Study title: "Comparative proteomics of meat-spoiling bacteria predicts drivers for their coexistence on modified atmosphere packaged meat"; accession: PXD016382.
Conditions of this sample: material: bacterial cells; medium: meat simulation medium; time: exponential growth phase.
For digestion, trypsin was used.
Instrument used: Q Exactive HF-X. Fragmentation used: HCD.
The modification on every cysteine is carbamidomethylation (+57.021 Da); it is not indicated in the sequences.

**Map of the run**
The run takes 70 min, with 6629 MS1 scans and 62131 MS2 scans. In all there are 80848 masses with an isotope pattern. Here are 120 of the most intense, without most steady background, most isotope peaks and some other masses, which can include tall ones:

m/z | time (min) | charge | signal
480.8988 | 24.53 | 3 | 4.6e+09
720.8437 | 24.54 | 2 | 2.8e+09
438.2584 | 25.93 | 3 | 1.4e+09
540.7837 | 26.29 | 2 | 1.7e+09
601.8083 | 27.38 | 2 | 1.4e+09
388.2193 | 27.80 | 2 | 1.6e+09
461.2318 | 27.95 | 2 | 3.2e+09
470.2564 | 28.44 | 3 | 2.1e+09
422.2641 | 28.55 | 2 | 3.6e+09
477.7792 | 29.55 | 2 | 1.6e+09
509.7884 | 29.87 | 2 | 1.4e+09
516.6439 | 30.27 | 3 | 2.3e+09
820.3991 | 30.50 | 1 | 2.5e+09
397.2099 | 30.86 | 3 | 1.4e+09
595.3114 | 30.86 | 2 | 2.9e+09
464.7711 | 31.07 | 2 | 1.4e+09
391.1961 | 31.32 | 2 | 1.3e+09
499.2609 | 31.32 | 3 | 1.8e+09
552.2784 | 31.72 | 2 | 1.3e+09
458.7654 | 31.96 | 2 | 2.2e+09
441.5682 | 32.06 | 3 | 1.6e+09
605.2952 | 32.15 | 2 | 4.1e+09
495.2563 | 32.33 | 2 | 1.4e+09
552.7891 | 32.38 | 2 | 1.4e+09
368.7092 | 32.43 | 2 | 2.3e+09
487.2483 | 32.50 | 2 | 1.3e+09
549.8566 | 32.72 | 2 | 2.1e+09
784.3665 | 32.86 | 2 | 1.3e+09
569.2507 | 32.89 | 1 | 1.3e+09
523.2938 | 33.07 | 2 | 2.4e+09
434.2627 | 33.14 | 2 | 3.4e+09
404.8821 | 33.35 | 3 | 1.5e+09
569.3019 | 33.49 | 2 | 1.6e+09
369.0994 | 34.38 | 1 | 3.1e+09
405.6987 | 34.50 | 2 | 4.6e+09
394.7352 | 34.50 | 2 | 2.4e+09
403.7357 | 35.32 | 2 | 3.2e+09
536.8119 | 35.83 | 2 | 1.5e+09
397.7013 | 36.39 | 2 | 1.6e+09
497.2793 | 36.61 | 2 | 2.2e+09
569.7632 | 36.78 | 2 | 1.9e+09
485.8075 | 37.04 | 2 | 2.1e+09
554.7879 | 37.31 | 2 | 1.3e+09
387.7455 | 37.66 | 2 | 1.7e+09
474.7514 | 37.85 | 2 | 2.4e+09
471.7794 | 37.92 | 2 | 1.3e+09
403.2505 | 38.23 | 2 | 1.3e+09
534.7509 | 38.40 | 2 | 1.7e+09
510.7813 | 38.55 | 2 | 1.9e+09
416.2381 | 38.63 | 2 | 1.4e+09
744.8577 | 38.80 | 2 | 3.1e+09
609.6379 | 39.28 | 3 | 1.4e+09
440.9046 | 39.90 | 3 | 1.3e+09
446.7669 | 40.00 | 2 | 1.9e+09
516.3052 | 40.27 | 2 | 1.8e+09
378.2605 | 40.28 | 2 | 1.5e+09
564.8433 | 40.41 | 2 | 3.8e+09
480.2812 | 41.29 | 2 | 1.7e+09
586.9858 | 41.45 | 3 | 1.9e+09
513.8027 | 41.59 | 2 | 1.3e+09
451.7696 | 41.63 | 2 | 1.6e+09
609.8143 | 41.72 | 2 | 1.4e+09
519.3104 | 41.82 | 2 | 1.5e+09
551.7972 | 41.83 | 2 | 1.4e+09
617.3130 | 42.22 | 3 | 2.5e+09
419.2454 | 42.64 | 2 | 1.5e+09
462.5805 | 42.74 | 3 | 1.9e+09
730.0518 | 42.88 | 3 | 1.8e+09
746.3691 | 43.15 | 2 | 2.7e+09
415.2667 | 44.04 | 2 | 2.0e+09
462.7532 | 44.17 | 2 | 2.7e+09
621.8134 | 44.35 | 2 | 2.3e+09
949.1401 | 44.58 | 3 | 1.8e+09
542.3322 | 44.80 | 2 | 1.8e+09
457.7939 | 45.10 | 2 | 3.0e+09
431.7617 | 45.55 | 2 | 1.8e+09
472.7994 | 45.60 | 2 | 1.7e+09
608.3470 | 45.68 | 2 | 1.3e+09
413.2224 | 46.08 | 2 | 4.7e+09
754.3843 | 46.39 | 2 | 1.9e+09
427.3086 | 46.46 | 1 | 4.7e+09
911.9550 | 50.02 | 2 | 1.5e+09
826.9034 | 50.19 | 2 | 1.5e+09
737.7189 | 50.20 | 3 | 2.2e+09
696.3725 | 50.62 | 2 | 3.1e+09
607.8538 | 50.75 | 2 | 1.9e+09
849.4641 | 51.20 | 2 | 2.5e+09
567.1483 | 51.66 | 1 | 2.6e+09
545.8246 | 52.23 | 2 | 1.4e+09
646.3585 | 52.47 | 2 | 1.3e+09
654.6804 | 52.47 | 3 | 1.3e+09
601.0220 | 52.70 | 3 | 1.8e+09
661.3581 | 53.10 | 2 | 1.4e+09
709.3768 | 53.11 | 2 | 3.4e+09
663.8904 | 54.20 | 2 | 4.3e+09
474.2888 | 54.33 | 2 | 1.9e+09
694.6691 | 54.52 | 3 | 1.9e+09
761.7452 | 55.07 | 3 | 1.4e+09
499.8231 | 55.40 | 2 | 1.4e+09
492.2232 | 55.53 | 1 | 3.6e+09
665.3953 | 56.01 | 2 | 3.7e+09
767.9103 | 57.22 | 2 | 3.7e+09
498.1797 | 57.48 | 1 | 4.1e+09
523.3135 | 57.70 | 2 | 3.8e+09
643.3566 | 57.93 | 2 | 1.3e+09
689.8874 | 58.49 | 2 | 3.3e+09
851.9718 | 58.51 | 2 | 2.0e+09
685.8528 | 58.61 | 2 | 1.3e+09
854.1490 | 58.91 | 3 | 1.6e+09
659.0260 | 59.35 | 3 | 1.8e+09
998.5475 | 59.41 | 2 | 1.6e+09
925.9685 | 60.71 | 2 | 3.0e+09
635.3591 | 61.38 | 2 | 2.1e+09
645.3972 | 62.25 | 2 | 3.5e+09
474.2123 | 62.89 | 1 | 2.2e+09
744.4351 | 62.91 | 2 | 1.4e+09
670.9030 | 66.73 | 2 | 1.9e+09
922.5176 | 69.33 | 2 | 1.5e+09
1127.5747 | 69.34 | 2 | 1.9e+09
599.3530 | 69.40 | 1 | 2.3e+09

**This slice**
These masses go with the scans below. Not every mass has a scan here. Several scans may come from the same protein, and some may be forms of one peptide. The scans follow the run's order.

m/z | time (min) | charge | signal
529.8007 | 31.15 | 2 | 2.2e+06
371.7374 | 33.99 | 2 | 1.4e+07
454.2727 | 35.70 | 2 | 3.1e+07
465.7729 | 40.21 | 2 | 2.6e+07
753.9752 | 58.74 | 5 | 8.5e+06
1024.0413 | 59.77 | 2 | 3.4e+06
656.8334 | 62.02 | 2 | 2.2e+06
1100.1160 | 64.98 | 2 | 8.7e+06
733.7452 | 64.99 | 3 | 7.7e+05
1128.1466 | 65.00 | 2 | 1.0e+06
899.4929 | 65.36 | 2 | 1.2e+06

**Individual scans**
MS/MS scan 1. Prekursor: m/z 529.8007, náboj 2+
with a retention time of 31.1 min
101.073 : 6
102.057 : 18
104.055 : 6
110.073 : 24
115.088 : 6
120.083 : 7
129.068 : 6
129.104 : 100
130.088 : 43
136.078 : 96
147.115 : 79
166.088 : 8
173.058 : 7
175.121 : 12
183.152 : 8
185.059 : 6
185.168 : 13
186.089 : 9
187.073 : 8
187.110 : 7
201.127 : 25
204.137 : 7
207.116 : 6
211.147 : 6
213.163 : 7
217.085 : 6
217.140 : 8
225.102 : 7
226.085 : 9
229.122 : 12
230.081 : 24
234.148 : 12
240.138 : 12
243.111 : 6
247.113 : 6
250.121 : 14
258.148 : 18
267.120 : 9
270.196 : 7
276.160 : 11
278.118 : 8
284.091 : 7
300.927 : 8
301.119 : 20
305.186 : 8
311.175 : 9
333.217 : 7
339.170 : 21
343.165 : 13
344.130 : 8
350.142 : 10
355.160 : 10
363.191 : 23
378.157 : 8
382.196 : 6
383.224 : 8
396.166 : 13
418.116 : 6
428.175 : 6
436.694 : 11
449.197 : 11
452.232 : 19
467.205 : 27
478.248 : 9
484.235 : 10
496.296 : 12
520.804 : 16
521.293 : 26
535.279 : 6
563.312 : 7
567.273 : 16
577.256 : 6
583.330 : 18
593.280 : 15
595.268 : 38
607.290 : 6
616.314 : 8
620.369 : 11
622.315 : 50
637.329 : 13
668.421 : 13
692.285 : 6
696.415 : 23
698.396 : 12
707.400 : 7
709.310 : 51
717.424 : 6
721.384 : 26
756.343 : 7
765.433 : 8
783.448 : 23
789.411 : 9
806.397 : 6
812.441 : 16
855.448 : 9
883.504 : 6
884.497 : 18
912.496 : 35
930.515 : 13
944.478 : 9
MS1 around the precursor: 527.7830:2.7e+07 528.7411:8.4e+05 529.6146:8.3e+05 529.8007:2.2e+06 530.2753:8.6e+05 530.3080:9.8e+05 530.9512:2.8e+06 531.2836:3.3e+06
Call: RLPESISEK (confidence 90%)
Source protein: Bifunctional protein FolD (folD, A0AAW9JXU3)
Labelled peaks: 102.057 imm E, 129.104 y1-H2O+, 130.088 y1-NH3+, 147.115 y1+, 240.138 b4-NH3++, 258.148 y2-H2O+, 270.196 b2+, 276.160 y2+, 363.191 y3+, 383.224 b7-H2O++, 496.296 b4+, 520.804 parent-H2O++, 521.293 parent-NH3++, 563.312 y5+, 583.330 b5+, 668.421 a6+, 696.415 b6+, 765.433 b7-H2O+, 783.448 b7+, 789.411 y7+, 884.497 a8+, 912.496 b8+
Another precursor seems to contribute: MIHNAPNTSSSIVSK, 3+, precursor 529.28. Ions: 234.148 y2+, 333.217 y3+, 382.196 b3+, 620.369 y6+, 707.400 y7+

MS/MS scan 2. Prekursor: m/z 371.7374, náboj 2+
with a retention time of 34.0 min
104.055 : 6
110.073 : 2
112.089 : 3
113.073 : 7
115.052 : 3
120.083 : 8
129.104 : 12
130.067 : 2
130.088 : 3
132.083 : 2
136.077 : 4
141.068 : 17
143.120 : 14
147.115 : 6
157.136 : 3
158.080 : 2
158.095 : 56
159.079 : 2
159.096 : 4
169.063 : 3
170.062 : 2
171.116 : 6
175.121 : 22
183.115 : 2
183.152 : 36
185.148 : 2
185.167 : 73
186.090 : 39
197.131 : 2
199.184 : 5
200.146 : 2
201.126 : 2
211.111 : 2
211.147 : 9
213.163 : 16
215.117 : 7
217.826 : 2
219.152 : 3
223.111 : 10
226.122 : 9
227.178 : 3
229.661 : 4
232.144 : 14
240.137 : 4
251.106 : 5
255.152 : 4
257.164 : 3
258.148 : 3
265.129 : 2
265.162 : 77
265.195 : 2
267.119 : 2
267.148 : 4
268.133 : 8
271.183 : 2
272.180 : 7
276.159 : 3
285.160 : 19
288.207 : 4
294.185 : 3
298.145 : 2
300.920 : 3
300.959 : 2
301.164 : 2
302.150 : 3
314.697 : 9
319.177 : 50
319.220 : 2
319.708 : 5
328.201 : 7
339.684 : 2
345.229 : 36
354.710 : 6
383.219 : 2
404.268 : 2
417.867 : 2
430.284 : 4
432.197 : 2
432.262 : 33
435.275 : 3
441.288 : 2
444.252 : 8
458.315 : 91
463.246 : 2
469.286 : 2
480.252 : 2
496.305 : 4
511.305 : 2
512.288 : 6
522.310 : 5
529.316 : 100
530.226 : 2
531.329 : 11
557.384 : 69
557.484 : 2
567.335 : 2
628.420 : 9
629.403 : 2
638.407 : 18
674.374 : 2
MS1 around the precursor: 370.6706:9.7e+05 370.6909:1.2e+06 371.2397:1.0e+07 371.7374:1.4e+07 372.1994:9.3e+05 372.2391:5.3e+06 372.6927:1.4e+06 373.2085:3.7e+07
Call: NAVIIGR (confidence 99%)
Source protein: Bifunctional protein FolD (folD, A0AAW9JXU3)
Labelled peaks: 112.089 imm R-NH3, 158.095 a2+, 159.096 a2+ isotope, 169.063 b2-NH3+, 175.121 y1+, 186.090 b2+, 215.117 y2-NH3+, 229.661 y4++, 232.144 y2+, 257.164 a3+, 267.148 b3-H2O+, 268.133 b3-NH3+, 285.160 b3+, 328.201 y3-NH3+, 345.229 y3+, 441.288 y4-NH3+, 458.315 y4+, 557.384 y5+, 628.420 y6+

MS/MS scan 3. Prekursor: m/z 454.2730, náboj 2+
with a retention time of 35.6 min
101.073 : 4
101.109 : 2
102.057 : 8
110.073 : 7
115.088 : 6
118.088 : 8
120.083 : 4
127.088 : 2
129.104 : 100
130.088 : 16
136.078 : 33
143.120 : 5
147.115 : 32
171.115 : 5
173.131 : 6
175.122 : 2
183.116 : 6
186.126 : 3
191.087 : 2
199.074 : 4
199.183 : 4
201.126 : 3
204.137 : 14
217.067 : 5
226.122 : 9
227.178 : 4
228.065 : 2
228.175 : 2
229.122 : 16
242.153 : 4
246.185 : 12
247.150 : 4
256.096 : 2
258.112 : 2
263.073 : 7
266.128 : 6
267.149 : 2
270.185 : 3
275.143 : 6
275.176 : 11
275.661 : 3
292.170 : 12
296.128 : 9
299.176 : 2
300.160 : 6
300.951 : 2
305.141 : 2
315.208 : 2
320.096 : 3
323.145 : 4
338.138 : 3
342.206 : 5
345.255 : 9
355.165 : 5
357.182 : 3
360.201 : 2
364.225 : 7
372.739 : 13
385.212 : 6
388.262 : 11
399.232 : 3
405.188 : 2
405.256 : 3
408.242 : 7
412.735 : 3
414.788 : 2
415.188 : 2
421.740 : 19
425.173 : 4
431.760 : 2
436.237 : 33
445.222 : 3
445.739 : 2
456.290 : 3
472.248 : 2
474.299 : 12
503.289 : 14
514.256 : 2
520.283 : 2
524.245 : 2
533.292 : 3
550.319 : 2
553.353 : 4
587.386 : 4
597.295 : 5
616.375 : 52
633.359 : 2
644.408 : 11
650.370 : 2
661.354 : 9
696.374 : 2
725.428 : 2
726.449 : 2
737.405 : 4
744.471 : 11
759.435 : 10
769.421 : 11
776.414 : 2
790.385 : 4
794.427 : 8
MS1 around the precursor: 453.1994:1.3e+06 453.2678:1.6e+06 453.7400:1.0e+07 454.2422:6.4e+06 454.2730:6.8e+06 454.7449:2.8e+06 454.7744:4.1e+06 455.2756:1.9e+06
Call: YKIDIAGK (confidence 99%)
Source protein: Bifunctional protein FolD (folD, A0AAW9JXU3)
Labelled peaks: 101.109 imm K, 129.104 y1-H2O+, 130.088 y1-NH3+, 136.078 imm Y, 147.115 y1+, 186.126 y2-H2O+, 204.137 y2+, 242.153 IAG internal, 275.143 b2-NH3+, 275.176 y3+, 292.170 b2+, 300.160 DIA internal, 342.206 IDI internal, 357.182 DIAG internal, 364.225 y7-NH3++, 372.739 y7++, 388.262 y4+, 405.256 b3+, 503.289 y5+, 520.283 b4+, 616.375 y6+, 744.471 y7+

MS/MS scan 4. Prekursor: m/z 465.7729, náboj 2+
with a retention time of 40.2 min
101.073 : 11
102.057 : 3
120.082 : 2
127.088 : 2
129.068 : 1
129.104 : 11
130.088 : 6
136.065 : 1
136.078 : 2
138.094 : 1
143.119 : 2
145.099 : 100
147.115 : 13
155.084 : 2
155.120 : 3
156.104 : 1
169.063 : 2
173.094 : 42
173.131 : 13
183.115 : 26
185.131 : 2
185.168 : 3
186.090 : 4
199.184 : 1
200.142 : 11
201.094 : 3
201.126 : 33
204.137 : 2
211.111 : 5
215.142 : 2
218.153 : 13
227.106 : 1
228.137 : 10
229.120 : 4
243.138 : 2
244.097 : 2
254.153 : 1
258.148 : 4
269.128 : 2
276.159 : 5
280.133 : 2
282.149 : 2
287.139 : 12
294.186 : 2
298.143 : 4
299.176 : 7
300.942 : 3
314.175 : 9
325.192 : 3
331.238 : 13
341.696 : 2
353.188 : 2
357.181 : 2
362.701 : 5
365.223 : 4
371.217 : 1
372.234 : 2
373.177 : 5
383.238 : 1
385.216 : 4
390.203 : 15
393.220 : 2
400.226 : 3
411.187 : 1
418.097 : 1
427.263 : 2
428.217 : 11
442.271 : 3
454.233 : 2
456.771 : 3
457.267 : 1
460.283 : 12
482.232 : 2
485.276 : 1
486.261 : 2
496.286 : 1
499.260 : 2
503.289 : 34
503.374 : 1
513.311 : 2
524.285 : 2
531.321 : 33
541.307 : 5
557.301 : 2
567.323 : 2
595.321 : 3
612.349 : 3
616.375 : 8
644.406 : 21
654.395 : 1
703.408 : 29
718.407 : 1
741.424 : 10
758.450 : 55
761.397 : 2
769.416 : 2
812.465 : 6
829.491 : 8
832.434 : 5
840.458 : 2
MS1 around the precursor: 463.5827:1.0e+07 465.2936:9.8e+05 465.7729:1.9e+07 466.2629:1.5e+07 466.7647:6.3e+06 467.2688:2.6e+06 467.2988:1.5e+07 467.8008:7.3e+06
Call: TANLAELAK (confidence 99%)
Source protein: Bifunctional protein FolD (folD, A0AAW9JXU3)
Labelled peaks: 102.057 imm E, 129.104 y1-H2O+, 130.088 y1-NH3+, 145.099 a2+, 147.115 y1+, 155.084 b2-H2O+, 173.094 b2+, 185.131 LA internal, 186.090 AN internal, 200.142 y2-H2O+, 201.126 y2-NH3+, 215.142 EL-CO internal, 218.153 y2+, 228.137 NL internal, 243.138 EL internal, 269.128 b3-H2O+, 287.139 b3+, 299.176 ANL internal, 314.175 LAE internal, 331.238 y3+, 371.217 y7-NH3++, 385.216 AELA internal, 400.226 b4+, 427.263 LAEL internal, 428.217 NLAE internal, 442.271 y4-H2O+, 454.233 b5-NH3+, 456.771 parent-H2O++, 460.283 y4+, 513.311 y5-H2O+, 531.321 y5+, 644.406 y6+, 741.424 y7-NH3+, 758.450 y7+, 812.465 y8-NH3+, 829.491 y8+

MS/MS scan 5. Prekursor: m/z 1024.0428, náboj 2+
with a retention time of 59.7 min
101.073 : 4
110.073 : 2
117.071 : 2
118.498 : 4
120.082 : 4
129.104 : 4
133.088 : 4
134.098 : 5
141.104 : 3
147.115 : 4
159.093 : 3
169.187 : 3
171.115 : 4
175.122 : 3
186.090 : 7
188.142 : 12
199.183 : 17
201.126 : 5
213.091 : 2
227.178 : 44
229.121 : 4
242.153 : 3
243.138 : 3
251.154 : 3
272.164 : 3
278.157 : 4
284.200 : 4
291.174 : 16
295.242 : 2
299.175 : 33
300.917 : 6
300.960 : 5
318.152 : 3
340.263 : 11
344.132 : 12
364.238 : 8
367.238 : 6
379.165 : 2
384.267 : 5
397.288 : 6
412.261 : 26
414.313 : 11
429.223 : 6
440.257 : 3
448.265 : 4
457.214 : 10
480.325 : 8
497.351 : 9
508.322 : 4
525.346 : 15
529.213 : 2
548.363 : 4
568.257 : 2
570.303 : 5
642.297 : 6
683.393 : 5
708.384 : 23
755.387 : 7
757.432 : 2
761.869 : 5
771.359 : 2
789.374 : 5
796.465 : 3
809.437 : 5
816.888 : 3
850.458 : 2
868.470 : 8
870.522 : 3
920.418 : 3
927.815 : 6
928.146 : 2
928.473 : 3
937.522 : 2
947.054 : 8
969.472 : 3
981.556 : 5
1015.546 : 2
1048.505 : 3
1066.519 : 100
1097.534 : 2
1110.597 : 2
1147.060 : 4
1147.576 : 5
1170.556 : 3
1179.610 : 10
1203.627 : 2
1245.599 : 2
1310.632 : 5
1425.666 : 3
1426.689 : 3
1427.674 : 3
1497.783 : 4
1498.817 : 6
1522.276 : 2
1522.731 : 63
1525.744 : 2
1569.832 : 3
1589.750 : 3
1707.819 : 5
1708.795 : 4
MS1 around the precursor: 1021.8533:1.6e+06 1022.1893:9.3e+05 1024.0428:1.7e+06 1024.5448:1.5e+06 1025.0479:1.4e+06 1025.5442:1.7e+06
Call: LLIGQPDMIPCTPYGIMK (confidence 99%)
Source protein: Bifunctional protein FolD (folD, A0AAW9JXU3)
Labelled peaks: 101.073 imm Q, 129.104 y1-H2O+, 147.115 y1+, 171.115 IG internal, 186.090 GQ internal, 199.183 a2+, 213.091 PD internal, 227.178 b2+, 278.157 y2+, 284.200 LIG internal, 299.175 IGQ internal, 340.263 b3+, 344.132 PDM internal, 397.288 b4+, 412.261 LIGQ internal, 448.265 y4+, 457.214 PDMI internal, 497.351 a5+, 508.322 b5-NH3+, 525.346 b5+, 708.384 y6+, 761.869 y13++, 809.437 y7+, 816.888 y14-H2O++, 850.458 b8-H2O+, 868.470 b8+, 969.472 y8+, 981.556 b9+, 1048.505 y9-H2O+, 1066.519 y9+, 1179.610 y10+, 1425.666 y12+, 1522.731 y13+, 1707.819 y15+

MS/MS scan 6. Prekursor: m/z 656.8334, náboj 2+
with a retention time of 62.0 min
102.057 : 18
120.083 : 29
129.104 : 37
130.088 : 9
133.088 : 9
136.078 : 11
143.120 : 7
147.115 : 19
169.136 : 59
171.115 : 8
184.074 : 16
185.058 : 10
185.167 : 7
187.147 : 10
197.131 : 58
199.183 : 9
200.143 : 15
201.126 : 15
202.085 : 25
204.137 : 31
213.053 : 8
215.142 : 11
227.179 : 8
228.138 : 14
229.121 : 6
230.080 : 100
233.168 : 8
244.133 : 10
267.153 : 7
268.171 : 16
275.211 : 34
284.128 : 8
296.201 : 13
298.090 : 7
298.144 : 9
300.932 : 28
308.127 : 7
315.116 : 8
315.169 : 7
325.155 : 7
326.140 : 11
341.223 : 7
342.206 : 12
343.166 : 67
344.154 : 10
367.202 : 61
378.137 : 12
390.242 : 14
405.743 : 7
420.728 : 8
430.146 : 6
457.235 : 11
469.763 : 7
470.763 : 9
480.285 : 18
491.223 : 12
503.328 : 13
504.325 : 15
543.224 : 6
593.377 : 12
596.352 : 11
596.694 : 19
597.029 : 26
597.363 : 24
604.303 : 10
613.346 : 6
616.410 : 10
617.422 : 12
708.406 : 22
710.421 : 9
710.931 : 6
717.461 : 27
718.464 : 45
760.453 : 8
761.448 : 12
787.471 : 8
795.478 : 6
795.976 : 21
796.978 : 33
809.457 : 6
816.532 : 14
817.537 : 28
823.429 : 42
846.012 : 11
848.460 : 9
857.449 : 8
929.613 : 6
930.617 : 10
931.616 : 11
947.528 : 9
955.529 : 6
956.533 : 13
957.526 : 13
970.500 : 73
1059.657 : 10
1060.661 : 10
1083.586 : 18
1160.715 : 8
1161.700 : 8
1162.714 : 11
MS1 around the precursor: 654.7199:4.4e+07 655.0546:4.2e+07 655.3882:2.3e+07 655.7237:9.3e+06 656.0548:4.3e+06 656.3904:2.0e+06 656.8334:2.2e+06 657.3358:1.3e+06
Call: NDLFDDLLYGK (confidence 99%)
Source protein: PucR family transcriptional regulator (RAK27_17025, A0AAW9JYG8)
Labelled peaks: 120.083 imm F, 129.104 y1-H2O+, 130.088 y1-NH3+, 136.078 imm Y, 147.115 y1+, 202.085 a2+, 204.137 y2+, 213.053 b2-NH3+, 230.080 b2+, 315.169 a3+, 325.155 b3-H2O+, 326.140 b3-NH3+, 342.206 DLL internal, 343.166 b3+, 367.202 y3+, 378.137 FDD internal, 390.242 LLY internal, 457.235 DDLL internal, 480.285 y4+, 491.223 DLFD internal, 593.377 y5+, 708.406 y6+, 823.429 y7+, 970.500 y8+, 1083.586 y9+

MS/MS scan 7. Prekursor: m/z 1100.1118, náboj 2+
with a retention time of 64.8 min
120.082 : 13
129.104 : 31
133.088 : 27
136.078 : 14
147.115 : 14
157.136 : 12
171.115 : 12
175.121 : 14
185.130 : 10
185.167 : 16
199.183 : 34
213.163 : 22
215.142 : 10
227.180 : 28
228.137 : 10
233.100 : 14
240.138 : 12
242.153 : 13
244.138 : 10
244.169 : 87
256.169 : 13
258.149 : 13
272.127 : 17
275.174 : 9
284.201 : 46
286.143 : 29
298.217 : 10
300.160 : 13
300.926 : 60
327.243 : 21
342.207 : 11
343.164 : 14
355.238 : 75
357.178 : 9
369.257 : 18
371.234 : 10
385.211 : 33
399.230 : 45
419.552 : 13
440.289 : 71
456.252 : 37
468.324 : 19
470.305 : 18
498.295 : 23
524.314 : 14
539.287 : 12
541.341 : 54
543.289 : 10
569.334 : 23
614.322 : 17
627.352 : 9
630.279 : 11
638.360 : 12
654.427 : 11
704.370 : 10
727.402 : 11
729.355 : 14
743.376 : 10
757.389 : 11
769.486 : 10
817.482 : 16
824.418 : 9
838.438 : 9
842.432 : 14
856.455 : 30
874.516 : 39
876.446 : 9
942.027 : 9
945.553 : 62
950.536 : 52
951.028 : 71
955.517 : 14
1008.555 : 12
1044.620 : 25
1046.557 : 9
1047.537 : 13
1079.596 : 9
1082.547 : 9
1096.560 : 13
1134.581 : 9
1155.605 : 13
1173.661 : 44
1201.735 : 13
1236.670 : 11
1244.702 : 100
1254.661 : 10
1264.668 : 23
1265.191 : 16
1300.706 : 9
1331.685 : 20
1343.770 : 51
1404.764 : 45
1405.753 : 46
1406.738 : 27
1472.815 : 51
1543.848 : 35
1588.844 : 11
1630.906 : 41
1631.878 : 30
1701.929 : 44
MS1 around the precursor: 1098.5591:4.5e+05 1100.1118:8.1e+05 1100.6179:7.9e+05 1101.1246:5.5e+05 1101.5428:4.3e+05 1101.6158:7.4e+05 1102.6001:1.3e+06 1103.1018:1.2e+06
Call: LIGDVASAEVAEVAGYLTPVPK (confidence 99%)
Source protein: Bifunctional protein FolD (folD, A0AAW9JXU3)
Labelled peaks: 129.104 y1-H2O+, 136.078 imm Y, 147.115 y1+, 171.115 IG internal, 199.183 a2+, 215.142 LT internal, 227.180 b2+, 228.137 VAG internal, 240.138 VAS-H2O internal, 244.169 y2+, 258.149 VAS internal, 272.127 GDV internal, 284.201 b3+, 286.143 IGD internal, 300.160 AEV internal, 343.164 GDVA internal, 371.234 a4+, 385.211 IGDV internal, 399.230 b4+, 440.289 y4+, 470.305 a5+, 498.295 b5+, 524.314 y5-NH3+, 541.341 y5+, 569.334 b6+, 638.360 b7-H2O+, 654.427 y6+, 727.402 b8+, 817.482 y7+, 838.438 b9-H2O+, 856.455 b9+, 874.516 y8+, 945.553 y9+, 955.517 b10+, 1008.555 b11-H2O+, 1044.620 y10+, 1155.605 b12+, 1173.661 y11+, 1236.670 b13-H2O+, 1244.702 y12+, 1254.661 b13+, 1343.770 y13+, 1472.815 y14+, 1543.848 y15+, 1630.906 y16+, 1701.929 y17+

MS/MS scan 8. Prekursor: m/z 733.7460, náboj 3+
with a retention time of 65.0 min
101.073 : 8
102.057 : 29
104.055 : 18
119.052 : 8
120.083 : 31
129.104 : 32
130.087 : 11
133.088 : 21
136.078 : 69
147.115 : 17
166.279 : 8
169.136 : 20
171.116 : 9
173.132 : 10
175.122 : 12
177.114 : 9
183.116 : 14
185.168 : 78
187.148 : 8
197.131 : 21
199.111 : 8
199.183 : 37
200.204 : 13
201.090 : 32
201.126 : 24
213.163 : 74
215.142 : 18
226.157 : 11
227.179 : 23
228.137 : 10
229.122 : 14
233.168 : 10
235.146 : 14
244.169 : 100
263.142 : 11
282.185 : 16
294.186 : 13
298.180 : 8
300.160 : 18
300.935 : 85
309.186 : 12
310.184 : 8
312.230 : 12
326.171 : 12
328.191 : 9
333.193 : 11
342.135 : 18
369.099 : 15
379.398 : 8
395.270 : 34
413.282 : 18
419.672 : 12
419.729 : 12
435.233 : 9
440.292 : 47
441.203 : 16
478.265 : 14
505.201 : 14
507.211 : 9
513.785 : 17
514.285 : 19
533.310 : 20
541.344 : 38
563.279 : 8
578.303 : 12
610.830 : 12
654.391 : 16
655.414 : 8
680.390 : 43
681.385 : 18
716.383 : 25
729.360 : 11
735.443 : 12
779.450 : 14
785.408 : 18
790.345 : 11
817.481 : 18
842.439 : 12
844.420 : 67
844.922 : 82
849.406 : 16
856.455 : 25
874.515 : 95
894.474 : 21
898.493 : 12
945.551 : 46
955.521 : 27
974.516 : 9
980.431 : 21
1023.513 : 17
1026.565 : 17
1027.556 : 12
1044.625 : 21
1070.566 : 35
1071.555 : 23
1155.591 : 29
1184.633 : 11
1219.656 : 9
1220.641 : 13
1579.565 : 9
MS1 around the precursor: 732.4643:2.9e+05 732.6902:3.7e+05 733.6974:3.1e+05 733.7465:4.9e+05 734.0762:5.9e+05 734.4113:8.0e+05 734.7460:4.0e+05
Same neutral mass as scan 7, at another charge and at about the same time. The peaks in common include scan 7's y1+, y2+, y4+, y5+, y7+, y8+, y9+ and y10+.
Call: LIGDVASAEVAEVAGYLTPVPK (confidence 99%)
Source protein: Bifunctional protein FolD (folD, A0AAW9JXU3)
Labelled peaks: 102.057 imm E, 129.104 y1-H2O+, 130.087 y1-NH3+, 136.078 imm Y, 147.115 y1+, 199.183 a2+, 226.157 y2-H2O+, 227.179 b2+, 228.137 VAG internal, 244.169 y2+, 294.186 PVP internal, 298.180 TPV internal, 300.160 AEV internal, 435.233 GYLT internal, 440.292 y4+, 541.344 y5+, 817.481 y7+, 856.455 b9+, 874.515 y8+, 945.551 y9+, 955.521 b10+, 1026.565 b11+, 1044.625 y10+, 1155.591 b12+

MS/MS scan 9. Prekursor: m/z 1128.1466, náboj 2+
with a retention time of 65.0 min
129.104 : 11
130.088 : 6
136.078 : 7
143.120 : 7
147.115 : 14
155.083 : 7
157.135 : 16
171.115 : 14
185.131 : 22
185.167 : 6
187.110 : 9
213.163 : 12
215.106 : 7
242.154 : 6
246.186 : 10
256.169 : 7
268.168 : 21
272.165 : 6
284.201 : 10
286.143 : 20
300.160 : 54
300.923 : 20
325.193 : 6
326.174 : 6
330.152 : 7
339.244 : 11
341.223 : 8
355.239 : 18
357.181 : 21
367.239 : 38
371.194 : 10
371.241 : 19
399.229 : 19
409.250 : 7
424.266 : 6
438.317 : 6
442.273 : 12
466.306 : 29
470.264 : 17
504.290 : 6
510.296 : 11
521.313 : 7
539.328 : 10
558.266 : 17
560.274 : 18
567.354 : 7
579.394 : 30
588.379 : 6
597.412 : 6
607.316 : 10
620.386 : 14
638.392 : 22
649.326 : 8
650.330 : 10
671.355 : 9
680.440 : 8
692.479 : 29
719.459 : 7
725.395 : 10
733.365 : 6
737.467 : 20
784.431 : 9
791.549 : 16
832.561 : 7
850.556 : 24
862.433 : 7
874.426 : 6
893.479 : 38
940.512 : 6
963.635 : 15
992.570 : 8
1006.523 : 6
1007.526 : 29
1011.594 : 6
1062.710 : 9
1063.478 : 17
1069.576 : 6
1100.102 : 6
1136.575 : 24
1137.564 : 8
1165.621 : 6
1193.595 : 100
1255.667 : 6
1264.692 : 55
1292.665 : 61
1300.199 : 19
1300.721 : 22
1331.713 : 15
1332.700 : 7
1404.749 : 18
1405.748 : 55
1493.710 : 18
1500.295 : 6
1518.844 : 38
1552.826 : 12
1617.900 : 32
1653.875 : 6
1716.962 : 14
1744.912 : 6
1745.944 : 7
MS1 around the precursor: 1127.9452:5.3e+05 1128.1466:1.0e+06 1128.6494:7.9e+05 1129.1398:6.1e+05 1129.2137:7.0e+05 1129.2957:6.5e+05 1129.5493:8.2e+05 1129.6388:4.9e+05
Call: GITPGLVVLLVGENPASQTYVK (confidence 90%)
Source protein: Bifunctional protein FolD (folD, A0AAW9JXU3)
Labelled peaks: 129.104 y1-H2O+, 130.088 y1-NH3+, 136.078 imm Y, 143.120 a2+, 147.115 y1+, 171.115 b2+, 246.186 y2+, 268.168 PGL internal, 272.165 b3+, 286.143 VGE internal, 367.239 PGLV internal, 399.229 LVGE internal, 409.250 y3+, 466.306 PGLVV internal, 510.296 y4+, 521.313 b6-H2O+, 539.328 b6+, 579.394 PGLVVL internal, 620.386 b7-H2O+, 638.392 b7+, 719.459 b8-H2O+, 725.395 y6+, 737.467 b8+, 850.556 b9+, 893.479 y8+, 963.635 b10+, 992.570 y19++, 1007.526 y9+, 1062.710 b11+, 1136.575 y10+, 1193.595 y11+, 1292.665 y12+, 1405.748 y13+, 1518.844 y14+, 1617.900 y15+, 1716.962 y16+

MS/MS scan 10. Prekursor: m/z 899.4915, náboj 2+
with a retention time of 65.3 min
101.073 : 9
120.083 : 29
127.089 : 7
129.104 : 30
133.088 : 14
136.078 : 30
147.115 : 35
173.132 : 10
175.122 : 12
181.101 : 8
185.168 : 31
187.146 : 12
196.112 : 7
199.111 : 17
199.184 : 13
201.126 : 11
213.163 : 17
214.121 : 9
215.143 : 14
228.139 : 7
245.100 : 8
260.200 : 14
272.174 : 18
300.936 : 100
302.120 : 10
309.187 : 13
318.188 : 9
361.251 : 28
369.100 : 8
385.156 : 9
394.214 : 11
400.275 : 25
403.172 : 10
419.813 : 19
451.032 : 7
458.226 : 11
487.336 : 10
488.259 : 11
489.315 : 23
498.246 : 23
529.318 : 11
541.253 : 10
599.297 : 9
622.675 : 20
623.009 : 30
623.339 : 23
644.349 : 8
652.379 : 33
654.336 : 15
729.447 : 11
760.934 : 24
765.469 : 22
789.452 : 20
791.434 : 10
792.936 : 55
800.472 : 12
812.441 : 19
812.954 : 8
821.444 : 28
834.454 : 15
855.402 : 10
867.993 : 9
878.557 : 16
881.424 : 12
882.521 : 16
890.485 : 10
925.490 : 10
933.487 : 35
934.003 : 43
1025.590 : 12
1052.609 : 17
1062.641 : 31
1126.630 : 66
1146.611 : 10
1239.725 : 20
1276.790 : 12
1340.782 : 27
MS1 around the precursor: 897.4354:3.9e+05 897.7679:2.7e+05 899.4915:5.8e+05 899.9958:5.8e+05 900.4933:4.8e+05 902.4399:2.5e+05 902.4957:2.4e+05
Call: GVGPM(ox)TITM(ox)LLYQTIK (confidence 99%)
Source protein: Bifunctional protein FolD (folD, A0AAW9JXU3)
Labelled peaks: 101.073 imm Q, 129.104 a2+, 136.078 imm Y, 147.115 y1+, 196.112 b3-H2O+, 214.121 b3+, 260.200 y2+, 302.120 GPM(ox) internal, 361.251 y3+, 394.214 b5-CH4SO+, 403.172 GPM(ox)T internal, 489.315 y4+, 541.253 b6-H2O+, 652.379 y5+, 654.336 b7-H2O+, 760.934 y13-CH4SO++, 765.469 y6+, 789.452 y14-CH4SO++, 792.936 y13++, 812.441 y14-H2O++, 821.444 y14++, 878.557 y7+, 890.485 parent-H2O++, 1025.590 y8+, 1062.641 y9-CH4SO+, 1126.630 y9+, 1146.611 b11+, 1239.725 y10+, 1340.782 y11+

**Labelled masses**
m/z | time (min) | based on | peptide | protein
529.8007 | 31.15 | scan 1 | RLPESISEK | folD
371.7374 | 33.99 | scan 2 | NAVIIGR | folD
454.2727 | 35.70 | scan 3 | YKIDIAGK | folD
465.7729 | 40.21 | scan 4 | TANLAELAK | folD
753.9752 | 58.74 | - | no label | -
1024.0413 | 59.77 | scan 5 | LLIGQPDMIPCTPYGIMK | folD
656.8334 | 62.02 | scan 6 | NDLFDDLLYGK | PucR family transcriptional regulator (A0AAW9JYG8)
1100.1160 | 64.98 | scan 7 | LIGDVASAEVAEVAGYLTPVPK | folD
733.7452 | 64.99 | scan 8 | LIGDVASAEVAEVAGYLTPVPK | folD
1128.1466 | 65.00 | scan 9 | GITPGLVVLLVGENPASQTYVK | folD
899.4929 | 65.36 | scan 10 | GVGPM(ox)TITM(ox)LLYQTIK | folD

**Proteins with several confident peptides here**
- Scans 1, 2, 3, 4, 5, 7, 8, 9 and 10: 8 peptides of Bifunctional protein FolD (folD, A0AAW9JXU3). These scans cover residues 25-46, 63-71, 125-142, 147-161, 187-195 and 234-271 of its 280 residues.